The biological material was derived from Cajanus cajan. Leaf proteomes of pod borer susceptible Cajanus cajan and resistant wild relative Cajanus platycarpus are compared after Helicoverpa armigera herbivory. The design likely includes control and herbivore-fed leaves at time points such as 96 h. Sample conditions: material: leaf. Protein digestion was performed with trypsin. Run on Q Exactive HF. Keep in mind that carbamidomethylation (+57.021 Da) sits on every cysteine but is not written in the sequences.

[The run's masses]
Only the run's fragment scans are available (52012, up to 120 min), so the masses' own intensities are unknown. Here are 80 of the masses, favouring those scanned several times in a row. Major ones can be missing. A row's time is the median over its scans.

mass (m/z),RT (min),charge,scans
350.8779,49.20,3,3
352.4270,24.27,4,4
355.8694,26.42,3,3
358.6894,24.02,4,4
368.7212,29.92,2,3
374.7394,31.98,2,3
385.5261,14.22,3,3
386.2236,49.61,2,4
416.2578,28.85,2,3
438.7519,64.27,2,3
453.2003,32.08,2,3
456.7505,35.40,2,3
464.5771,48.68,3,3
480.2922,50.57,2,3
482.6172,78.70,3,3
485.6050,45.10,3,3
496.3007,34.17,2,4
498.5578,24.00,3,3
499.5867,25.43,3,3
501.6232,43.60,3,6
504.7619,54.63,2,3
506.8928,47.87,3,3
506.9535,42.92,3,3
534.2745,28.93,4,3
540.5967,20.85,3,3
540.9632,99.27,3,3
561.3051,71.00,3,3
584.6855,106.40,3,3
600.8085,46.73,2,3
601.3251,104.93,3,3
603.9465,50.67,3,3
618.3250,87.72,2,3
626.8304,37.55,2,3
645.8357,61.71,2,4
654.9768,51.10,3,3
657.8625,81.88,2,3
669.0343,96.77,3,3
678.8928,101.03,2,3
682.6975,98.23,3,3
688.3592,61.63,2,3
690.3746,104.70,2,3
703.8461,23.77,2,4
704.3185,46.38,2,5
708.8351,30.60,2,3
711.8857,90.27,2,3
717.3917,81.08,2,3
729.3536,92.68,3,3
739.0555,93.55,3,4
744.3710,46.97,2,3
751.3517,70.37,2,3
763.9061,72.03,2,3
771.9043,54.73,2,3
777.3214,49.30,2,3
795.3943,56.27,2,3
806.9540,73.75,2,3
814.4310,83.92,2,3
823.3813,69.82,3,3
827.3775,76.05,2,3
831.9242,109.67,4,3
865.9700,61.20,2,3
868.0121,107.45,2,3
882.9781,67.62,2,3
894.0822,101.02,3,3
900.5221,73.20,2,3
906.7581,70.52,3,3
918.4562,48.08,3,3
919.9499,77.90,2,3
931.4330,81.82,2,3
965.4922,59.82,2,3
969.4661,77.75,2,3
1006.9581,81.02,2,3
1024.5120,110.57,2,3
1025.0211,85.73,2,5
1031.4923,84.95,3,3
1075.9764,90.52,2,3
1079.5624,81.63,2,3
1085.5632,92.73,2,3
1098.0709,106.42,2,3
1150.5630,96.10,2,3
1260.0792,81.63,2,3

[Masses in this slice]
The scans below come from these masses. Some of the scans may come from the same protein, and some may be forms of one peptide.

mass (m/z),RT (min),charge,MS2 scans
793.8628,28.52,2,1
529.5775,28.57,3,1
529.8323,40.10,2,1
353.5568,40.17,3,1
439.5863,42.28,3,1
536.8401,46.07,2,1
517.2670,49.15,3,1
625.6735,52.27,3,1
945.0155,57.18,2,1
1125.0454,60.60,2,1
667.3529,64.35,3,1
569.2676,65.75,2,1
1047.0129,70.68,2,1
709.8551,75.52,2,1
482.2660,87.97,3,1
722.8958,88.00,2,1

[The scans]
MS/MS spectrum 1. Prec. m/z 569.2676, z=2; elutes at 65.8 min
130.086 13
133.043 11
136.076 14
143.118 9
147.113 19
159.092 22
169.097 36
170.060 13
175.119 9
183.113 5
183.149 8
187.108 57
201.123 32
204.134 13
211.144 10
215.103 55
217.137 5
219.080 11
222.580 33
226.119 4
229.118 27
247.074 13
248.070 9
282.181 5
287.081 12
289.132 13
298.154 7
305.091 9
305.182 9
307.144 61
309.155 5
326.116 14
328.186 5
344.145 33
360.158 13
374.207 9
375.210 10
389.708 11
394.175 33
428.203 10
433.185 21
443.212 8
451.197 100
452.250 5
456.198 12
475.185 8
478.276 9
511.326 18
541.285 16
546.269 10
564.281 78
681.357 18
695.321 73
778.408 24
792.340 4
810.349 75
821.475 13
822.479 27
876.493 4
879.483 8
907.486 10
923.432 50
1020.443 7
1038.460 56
Explained peaks:
y1-NH3: 130.086
Imm-C(cam): 133.043
y1: 147.113
a2: 187.108
internal-DL-CO: 201.123
b2: 215.103
internal-DM-CO: 219.080
internal-DL: 229.118
internal-DM: 247.074
internal-SC: 248.070
internal-GSC-H2O: 287.081
y2-H2O: 289.132
internal-GSC: 305.091
y2: 307.144
b3: 328.186
internal-DLD: 344.145
internal-LDM: 360.158
y3: 394.175
y4-H2O: 433.185
b4: 443.212
y4: 451.197
internal-DLDM: 475.185
y5-H2O: 546.269
y5: 564.281
y6: 695.321
y7-H2O: 792.340
y7: 810.349
y8: 923.432
y9-H2O: 1020.443
y9: 1038.460
Best candidate: VDLDMLGSCK (99%)
Source protein: Chaperonin CPN60-2, mitochondrial (KK1_023138, A0A151T0Z6)

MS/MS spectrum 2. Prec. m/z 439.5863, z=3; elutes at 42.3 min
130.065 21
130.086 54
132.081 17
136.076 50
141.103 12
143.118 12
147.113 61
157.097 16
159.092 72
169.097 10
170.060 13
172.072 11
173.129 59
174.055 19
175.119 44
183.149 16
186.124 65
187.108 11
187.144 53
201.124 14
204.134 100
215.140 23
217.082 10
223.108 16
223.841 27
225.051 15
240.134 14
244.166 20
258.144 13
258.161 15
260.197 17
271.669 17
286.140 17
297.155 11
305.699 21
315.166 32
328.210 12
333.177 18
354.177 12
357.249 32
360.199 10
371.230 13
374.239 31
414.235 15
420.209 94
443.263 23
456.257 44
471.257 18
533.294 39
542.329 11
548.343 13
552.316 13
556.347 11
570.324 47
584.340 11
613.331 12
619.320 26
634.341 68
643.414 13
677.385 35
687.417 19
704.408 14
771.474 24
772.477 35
Explained peaks: -
Best candidate: unidentified

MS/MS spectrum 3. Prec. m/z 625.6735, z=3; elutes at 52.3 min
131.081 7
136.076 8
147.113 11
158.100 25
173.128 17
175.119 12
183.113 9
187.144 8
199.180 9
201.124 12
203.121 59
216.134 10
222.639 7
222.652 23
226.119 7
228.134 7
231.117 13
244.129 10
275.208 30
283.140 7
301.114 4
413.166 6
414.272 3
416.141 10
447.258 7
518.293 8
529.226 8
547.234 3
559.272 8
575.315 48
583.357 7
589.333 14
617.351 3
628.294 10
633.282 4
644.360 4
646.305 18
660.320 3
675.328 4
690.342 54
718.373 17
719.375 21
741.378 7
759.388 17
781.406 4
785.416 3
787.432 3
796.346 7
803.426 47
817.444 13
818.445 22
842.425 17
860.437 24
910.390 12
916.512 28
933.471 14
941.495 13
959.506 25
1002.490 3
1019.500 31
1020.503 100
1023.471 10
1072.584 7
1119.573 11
Explained peaks:
y1: 147.113
a2: 173.128
b2-H2O: 183.113
b2: 201.124
internal-SK: 216.134
internal-KD: 244.129
y2: 275.208
internal-DGAG: 301.114
y4: 447.258
y5: 518.293
y6: 575.315
b6: 644.360
y7: 690.342
b7-H2O: 741.378
b7: 759.388
y15++: 781.406
y8-H2O: 785.416
y8: 803.426
b8-H2O: 842.425
b8: 860.437
y9: 916.512
b9-H2O: 941.495
b9: 959.506
b10: 1072.584
Best candidate: VTISKDDTVILDGAGDKK (99%)
Source protein: Chaperonin CPN60-2, mitochondrial (KK1_023138, A0A151T0Z6)

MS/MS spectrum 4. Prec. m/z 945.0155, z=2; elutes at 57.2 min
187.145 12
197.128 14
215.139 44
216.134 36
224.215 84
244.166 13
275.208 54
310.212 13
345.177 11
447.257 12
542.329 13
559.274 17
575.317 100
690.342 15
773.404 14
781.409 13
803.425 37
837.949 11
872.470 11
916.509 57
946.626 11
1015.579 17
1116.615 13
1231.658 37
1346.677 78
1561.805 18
Explained peaks:
a2: 187.145
b2-H2O: 197.128
b2: 215.139
internal-SK: 216.134
y2: 275.208
b3-H2O: 310.212
y4: 447.257
y6: 575.317
y7: 690.342
b7: 773.404
y15++: 781.409
y8: 803.425
y16++: 837.949
y9: 916.509
y10: 1015.579
y12: 1231.658
y13: 1346.677
y15: 1561.805
Best candidate: ITISKDDTVILDGAGDKK (99%)
Source protein: a variant or close relative of Chaperonin CPN60-2, mitochondrial (KK1_023138, A0A151T0Z6)

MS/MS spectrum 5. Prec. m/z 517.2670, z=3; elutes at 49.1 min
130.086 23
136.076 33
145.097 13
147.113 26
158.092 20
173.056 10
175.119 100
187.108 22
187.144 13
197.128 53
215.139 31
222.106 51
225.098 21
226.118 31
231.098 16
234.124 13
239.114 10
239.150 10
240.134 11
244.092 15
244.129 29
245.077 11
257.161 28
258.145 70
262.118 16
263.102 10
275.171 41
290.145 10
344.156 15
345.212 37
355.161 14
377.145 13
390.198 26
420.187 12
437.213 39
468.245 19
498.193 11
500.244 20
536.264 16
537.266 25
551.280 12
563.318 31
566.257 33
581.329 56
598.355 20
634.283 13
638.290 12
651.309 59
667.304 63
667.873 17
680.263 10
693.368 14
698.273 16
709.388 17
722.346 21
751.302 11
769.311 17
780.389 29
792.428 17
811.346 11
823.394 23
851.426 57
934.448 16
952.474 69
Explained peaks:
y1-NH3: 130.086
y1: 147.113
a2: 215.139
y2-H2O: 257.161
y2-NH3: 258.145
y2: 275.171
internal-NFD: 377.145
y3: 390.198
b4-H2O: 468.245
y4: 537.266
b5-H2O: 581.329
y5-NH3: 634.283
y5: 651.309
b6-H2O: 709.388
y6: 722.346
y7: 823.394
Best candidate: ELDKLQTANFDQK (99%)
Source protein: Chaperonin CPN60-2, mitochondrial (KK1_023138, A0A151T0Z6)
Probably mixed in: AGDESHTALTEFDR, 3+, precursor 516.90. Ions: y1 175.119, b3 244.092, y2 290.145, y3 437.213, y4 566.257, y5 667.304, b7 698.273, b8 769.311, y6 780.389, y7 851.426, y8 952.474

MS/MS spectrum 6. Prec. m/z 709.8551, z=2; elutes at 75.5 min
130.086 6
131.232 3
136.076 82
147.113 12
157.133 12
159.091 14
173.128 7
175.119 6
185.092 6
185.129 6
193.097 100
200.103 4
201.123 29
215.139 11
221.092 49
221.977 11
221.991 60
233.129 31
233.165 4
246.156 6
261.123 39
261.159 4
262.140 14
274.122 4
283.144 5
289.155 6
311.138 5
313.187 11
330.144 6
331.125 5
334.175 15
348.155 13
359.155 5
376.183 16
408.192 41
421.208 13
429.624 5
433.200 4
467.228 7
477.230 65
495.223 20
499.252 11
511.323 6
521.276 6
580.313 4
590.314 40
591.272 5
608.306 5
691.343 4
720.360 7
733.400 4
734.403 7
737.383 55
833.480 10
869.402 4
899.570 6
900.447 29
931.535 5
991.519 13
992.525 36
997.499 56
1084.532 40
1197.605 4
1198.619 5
Explained peaks:
y1-NH3: 130.086
Imm-Y: 136.076
y1: 147.113
internal-IS-CO: 173.128
internal-SP: 185.092
a2: 193.097
internal-IS: 201.123
internal-IT: 215.139
b2: 221.092
internal-PY-CO: 233.129
internal-FI-CO: 233.165
internal-PY: 261.123
internal-FI: 261.159
y2: 262.140
internal-YF-CO: 283.144
internal-YF: 311.138
internal-SPY-H2O: 330.144
internal-TND: 331.125
b3: 334.175
internal-SPY: 348.155
y3-NH3: 359.155
y3: 376.183
internal-PYF: 408.192
b4: 421.208
y4: 477.230
internal-SPYF: 495.223
y8++: 499.252
internal-PYFI: 521.276
y5: 590.314
y6-NH3: 720.360
y6: 737.383
y7: 900.447
y8: 997.499
y9: 1084.532
y10: 1197.605
y10 isotope: 1198.619
Best candidate: GYISPYFITNDK picked at isotope +1 (99%)
Source protein: a variant or close relative of Chaperonin CPN60-2, mitochondrial (KK1_023138, A0A151T0Z6)

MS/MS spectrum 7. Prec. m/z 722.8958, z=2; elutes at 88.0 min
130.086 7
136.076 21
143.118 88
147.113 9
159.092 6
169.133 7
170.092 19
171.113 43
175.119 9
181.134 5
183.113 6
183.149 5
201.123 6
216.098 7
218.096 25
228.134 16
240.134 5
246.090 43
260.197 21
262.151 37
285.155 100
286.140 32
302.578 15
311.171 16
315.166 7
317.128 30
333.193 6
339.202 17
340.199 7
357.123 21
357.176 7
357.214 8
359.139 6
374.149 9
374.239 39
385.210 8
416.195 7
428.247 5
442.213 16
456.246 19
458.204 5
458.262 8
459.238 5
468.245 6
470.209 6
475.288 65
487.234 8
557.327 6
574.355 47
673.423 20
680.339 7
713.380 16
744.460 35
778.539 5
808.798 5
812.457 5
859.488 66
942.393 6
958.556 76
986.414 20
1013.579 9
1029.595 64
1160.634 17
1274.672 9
Explained peaks:
y1-NH3: 130.086
a2: 143.118
y1: 147.113
b2: 171.113
internal-VT-H2O: 183.113
internal-VT: 201.123
internal-TN: 216.098
internal-NM-CO: 218.096
internal-IN: 228.134
internal-NM: 246.090
y2: 260.197
b3: 285.155
internal-AVD: 286.140
internal-VTN: 315.166
internal-NMA: 317.128
internal-AVDA: 357.176
y3-NH3: 357.214
y3: 374.239
internal-VDAV: 385.210
b4: 416.195
internal-VTNL: 428.247
y4-NH3: 458.262
a5: 459.238
b5-NH3: 470.209
y4: 475.288
b5: 487.234
y5-NH3: 557.327
y5: 574.355
y6: 673.423
y7: 744.460
y8: 859.488
y9: 958.556
y10: 1029.595
y11: 1160.634
y12: 1274.672
Best candidate: GINMAVDAVVTNLK (99%)
Source protein: Chaperonin CPN60-2, mitochondrial (KK1_023138, A0A151T0Z6)

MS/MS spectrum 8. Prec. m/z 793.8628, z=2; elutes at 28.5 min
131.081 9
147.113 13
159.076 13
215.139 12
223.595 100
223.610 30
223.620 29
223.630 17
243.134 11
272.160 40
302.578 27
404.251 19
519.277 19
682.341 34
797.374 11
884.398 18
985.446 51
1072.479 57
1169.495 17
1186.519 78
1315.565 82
Explained peaks:
a2: 131.081
y1: 147.113
b2: 159.076
internal-IE-CO: 215.139
internal-IE: 243.134
b3: 272.160
y3: 404.251
y4: 519.277
y5: 682.341
y6: 797.374
y7: 884.398
y8: 985.446
y9: 1072.479
y10-NH3: 1169.495
y10: 1186.519
y11: 1315.565
Best candidate: SAIENSTSDYDKEK (99%)
Source protein: Chaperonin CPN60-2, mitochondrial (KK1_023138, A0A151T0Z6)

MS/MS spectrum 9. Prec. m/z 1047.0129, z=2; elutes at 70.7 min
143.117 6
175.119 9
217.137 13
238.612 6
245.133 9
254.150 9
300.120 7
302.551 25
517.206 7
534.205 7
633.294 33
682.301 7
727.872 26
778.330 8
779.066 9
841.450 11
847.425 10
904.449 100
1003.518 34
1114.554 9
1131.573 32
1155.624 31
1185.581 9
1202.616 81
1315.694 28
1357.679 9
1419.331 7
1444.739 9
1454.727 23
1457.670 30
Explained peaks:
y1: 175.119
a2: 217.137
b2: 245.133
y6: 633.294
b7: 778.330
y8: 847.425
y9: 904.449
y10: 1003.518
y11-NH3: 1114.554
y11: 1131.573
y12-NH3: 1185.581
y12: 1202.616
y13: 1315.694
y14: 1444.739
Best candidate: MISTSEEIAQVGTISANGER (99%)
Source protein: Chaperonin CPN60-2, mitochondrial (KK1_023138, A0A151T0Z6)

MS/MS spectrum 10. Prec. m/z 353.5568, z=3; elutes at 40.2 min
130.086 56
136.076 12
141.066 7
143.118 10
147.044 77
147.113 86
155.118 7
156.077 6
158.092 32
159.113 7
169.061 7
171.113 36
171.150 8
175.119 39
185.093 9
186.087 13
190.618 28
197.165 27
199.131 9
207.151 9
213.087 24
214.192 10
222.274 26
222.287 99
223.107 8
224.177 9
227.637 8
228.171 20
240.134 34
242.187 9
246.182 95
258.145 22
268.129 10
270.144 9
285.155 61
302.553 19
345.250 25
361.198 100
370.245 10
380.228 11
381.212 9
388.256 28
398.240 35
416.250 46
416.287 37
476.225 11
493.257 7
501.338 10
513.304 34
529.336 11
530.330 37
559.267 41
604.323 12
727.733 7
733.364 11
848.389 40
Explained peaks:
y1-NH3: 130.086
y1: 147.113
a2: 214.192
b2-H2O: 224.177
y2-H2O: 228.171
b2: 242.187
y2: 246.182
internal-NAV: 285.155
y3: 345.250
a4: 388.256
b4-H2O: 398.240
b4: 416.250
y4: 416.287
a5: 501.338
y5-NH3: 513.304
b5: 529.336
y5: 530.330
Best candidate: KISSINAVVK (99%)
Source protein: a variant or close relative of Chaperonin CPN60-2, mitochondrial (KK1_023138, A0A151T0Z6)

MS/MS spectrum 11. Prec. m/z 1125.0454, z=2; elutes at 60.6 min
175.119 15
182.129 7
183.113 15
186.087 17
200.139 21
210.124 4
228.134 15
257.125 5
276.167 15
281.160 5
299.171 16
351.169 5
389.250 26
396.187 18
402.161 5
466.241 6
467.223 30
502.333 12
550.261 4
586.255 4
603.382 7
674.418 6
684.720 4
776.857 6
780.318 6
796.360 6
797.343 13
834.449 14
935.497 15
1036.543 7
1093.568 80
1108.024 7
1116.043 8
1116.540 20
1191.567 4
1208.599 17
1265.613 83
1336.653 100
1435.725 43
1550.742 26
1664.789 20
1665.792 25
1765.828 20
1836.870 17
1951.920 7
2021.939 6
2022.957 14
Explained peaks:
y1: 175.119
internal-AN: 186.087
a2: 200.139
b2-H2O: 210.124
b2: 228.134
internal-ANA: 257.125
y2: 276.167
b3-H2O: 281.160
b3: 299.171
y3: 389.250
b4-NH3: 396.187
internal-ATND: 402.161
b5-H2O: 466.241
b5-NH3: 467.223
y4: 502.333
y5: 603.382
y6: 674.418
b8-H2O: 796.360
b8-NH3: 797.343
y7: 834.449
y8: 935.497
y9: 1036.543
y10: 1093.568
prec-H2O++: 1116.043
prec-NH3++: 1116.540
y11-NH3: 1191.567
y11: 1208.599
y12: 1265.613
y13: 1336.653
y14: 1435.725
y15: 1550.742
y16: 1664.789
y16 isotope: 1665.792
y17: 1765.828
y18: 1836.870
y20: 2021.939
y20 isotope: 2022.957
Best candidate: QVANATNDVAGDGTTCATILTR (99%)
Source protein: Chaperonin CPN60-2, mitochondrial (KK1_023138, A0A151T0Z6)

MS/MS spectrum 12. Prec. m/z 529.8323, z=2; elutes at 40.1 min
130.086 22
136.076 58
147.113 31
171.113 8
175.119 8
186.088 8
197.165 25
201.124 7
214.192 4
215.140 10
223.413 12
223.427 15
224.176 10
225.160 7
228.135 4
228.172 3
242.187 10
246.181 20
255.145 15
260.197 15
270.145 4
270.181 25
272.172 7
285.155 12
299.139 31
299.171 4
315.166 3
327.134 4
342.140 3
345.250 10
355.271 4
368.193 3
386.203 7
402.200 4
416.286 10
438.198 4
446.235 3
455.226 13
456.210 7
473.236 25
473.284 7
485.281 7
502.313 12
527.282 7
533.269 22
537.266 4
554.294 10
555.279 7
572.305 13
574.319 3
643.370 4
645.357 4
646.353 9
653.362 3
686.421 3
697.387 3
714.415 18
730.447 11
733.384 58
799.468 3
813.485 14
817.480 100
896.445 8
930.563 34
The same neutral mass as scan 10, at another charge and at about the same time. Shared peaks include scan 10's b2, y1, y2, y3 and y4.
Explained peaks:
y1-NH3: 130.086
y1: 147.113
a2: 214.192
b2-H2O: 224.176
b2-NH3: 225.160
y2-H2O: 228.172
b2: 242.187
y2: 246.181
internal-AVV: 270.181
internal-NAV: 285.155
internal-INA: 299.171
internal-SIN: 315.166
y3: 345.250
internal-SINA: 386.203
internal-SSIN: 402.200
y4: 416.286
a7: 686.421
b7-NH3: 697.387
b7: 714.415
y7: 730.447
y8-H2O: 799.468
b8: 813.485
y8: 817.480
y9: 930.563
Best candidate: KISSINAVVK (99%)
Source protein: a variant or close relative of Chaperonin CPN60-2, mitochondrial (KK1_023138, A0A151T0Z6)
Probably mixed in: YYSISSSPR, 2+, precursor 530.26. Ions: y1 175.119, y2 272.172, b2 327.134, y4 446.235, y5 533.269, y6 646.353, y7 733.384, y8 896.445

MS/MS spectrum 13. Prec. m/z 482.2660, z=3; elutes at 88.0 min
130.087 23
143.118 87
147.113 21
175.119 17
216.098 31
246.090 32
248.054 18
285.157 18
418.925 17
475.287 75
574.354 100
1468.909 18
The same neutral mass as scan 7, at another charge and at about the same time. Shared peaks include scan 7's b3, y1, y4 and y5.
Explained peaks:
y1-NH3: 130.087
a2: 143.118
y1: 147.113
internal-TN: 216.098
internal-NM: 246.090
b3: 285.157
y4: 475.287
y5: 574.354
Best candidate: GINMAVDAVVTNLK (90%)
Source protein: Chaperonin CPN60-2, mitochondrial (KK1_023138, A0A151T0Z6)

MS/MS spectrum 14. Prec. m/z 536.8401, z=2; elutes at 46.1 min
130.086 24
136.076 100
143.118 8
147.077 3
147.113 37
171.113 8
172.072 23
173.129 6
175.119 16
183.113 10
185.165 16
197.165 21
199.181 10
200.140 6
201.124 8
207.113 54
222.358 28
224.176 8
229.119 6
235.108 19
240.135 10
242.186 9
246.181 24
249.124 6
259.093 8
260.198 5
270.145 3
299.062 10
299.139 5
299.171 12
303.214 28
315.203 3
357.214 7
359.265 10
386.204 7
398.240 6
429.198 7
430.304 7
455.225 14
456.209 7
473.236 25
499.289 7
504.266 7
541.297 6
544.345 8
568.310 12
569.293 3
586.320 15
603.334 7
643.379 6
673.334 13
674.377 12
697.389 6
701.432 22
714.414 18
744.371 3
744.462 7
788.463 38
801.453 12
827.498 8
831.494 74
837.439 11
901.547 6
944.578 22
Explained peaks:
y1-NH3: 130.086
y1: 147.113
b2-H2O: 224.176
b2: 242.186
y2: 246.181
internal-INA: 299.171
y3: 359.265
internal-SINA: 386.204
b4-H2O: 398.240
y4: 430.304
y5: 544.345
b6: 643.379
b7-NH3: 697.389
b7: 714.414
y7: 744.462
b8: 827.498
y8: 831.494
y9: 944.578
Best candidate: KISSINAIVK (99%)
Source protein: Chaperonin CPN60-2, mitochondrial (KK1_023138, A0A151T0Z6)

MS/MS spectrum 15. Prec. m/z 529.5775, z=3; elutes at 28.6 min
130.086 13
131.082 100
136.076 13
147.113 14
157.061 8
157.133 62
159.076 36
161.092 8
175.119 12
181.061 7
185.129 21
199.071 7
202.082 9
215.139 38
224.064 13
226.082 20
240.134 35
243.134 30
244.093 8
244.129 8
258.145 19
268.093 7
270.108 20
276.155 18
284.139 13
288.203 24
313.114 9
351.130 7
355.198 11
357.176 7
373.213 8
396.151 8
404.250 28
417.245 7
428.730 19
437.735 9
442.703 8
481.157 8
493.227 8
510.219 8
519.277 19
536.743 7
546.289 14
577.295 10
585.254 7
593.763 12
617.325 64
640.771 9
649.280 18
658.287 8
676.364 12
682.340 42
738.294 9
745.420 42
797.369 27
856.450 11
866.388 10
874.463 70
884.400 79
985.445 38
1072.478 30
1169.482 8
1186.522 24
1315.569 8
Same neutral mass as scan 8, in a different charge state and at about the same time. Shared peaks include scan 8's y4, y5, y6, y7, y8, y9, y10 and y11.
Explained peaks:
y1-NH3: 130.086
a2: 131.082
Imm-Y: 136.076
y1: 147.113
internal-AI-CO: 157.133
b2: 159.076
internal-AI: 185.129
internal-NS: 202.082
internal-IE-CO: 215.139
internal-EN-H2O: 226.082
internal-IE: 243.134
internal-EN: 244.093
internal-DK: 244.129
y2-H2O: 258.145
y2: 276.155
internal-IEN: 357.176
y3: 404.250
y7++: 442.703
internal-SDYD: 481.157
y8++: 493.227
y4: 519.277
y9++: 536.743
b6-NH3: 585.254
y10++: 593.763
y11-H2O++: 649.280
y11++: 658.287
y5: 682.340
y6: 797.369
y7-H2O: 866.388
y7: 884.400
y8: 985.445
y9: 1072.478
y10: 1186.522
y11: 1315.569
Best candidate: SAIENSTSDYDKEK (99%)
Source protein: Chaperonin CPN60-2, mitochondrial (KK1_023138, A0A151T0Z6)

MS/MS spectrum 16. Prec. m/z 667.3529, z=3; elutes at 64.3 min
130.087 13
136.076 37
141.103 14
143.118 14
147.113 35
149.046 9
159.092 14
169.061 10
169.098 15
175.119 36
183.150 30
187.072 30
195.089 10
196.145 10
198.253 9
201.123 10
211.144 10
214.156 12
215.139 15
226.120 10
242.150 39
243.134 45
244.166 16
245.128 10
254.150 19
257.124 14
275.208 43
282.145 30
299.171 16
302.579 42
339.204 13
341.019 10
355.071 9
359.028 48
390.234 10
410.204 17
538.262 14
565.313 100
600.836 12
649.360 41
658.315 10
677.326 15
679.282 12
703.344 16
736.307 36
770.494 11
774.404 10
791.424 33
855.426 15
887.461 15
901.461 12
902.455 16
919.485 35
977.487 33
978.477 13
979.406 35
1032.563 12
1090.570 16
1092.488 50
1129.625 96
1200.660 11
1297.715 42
Explained peaks:
y1-NH3: 130.087
internal-PA-CO: 141.103
y1: 147.113
b2-H2O: 169.061
internal-PA: 169.098
internal-PL-CO: 183.150
b2: 187.072
internal-TV: 201.123
internal-PL: 211.144
internal-LQ-CO: 214.156
internal-LQ: 242.150
internal-FP: 245.128
internal-QQ: 257.124
y2: 275.208
b3-H2O: 282.145
internal-GLQ: 299.171
internal-PLQ: 339.204
y3: 390.234
b4-H2O: 410.204
b5-H2O: 538.262
y10++: 565.313
y11++: 600.836
y12++: 649.360
b6: 703.344
y7-NH3: 774.404
y7: 791.424
y8-NH3: 902.455
y8: 919.485
y9: 1032.563
y10: 1129.625
y11: 1200.660
y12: 1297.715
Best candidate: EGLQQFPAPLQNSTVDKK (99%)
Source protein: Importin subunit alpha (KK1_004200, A0A151SSZ8)

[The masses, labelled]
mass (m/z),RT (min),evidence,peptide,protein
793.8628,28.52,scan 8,SAIENSTSDYDKEK,"Chaperonin CPN60-2, mitochondrial (A0A151T0Z6)"
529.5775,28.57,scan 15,SAIENSTSDYDKEK,"Chaperonin CPN60-2, mitochondrial (A0A151T0Z6)"
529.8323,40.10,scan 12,KISSINAVVK,"a variant or close relative of Chaperonin CPN60-2, mitochondrial (A0A151T0Z6)"
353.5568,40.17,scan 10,KISSINAVVK,"a variant or close relative of Chaperonin CPN60-2, mitochondrial (A0A151T0Z6)"
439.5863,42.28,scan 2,no label,-
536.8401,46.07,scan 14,KISSINAIVK,"Chaperonin CPN60-2, mitochondrial (A0A151T0Z6)"
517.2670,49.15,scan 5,ELDKLQTANFDQK,"Chaperonin CPN60-2, mitochondrial (A0A151T0Z6)"
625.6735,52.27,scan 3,VTISKDDTVILDGAGDKK,"Chaperonin CPN60-2, mitochondrial (A0A151T0Z6)"
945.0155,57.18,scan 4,ITISKDDTVILDGAGDKK,"a variant or close relative of Chaperonin CPN60-2, mitochondrial (A0A151T0Z6)"
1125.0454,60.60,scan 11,QVANATNDVAGDGTTCATILTR,"Chaperonin CPN60-2, mitochondrial (A0A151T0Z6)"
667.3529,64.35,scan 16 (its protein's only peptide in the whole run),EGLQQFPAPLQNSTVDKK,Importin subunit alpha (A0A151SSZ8) (rests on one peptide)
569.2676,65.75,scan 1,VDLDMLGSCK,"Chaperonin CPN60-2, mitochondrial (A0A151T0Z6)"
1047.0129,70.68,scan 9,MISTSEEIAQVGTISANGER,"Chaperonin CPN60-2, mitochondrial (A0A151T0Z6)"
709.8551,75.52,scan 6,GYISPYFITNDK picked at isotope +1,"a variant or close relative of Chaperonin CPN60-2, mitochondrial (A0A151T0Z6)"
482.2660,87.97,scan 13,GINMAVDAVVTNLK,"Chaperonin CPN60-2, mitochondrial (A0A151T0Z6)"
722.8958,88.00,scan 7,GINMAVDAVVTNLK,"Chaperonin CPN60-2, mitochondrial (A0A151T0Z6)"

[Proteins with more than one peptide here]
- Scans 1, 3, 4, 5, 6, 7, 8, 9, 10, 11, 12, 13, 14 and 15: 11 peptides of Chaperonin CPN60-2, mitochondrial (KK1_023138, A0A151T0Z6) or of its close relatives.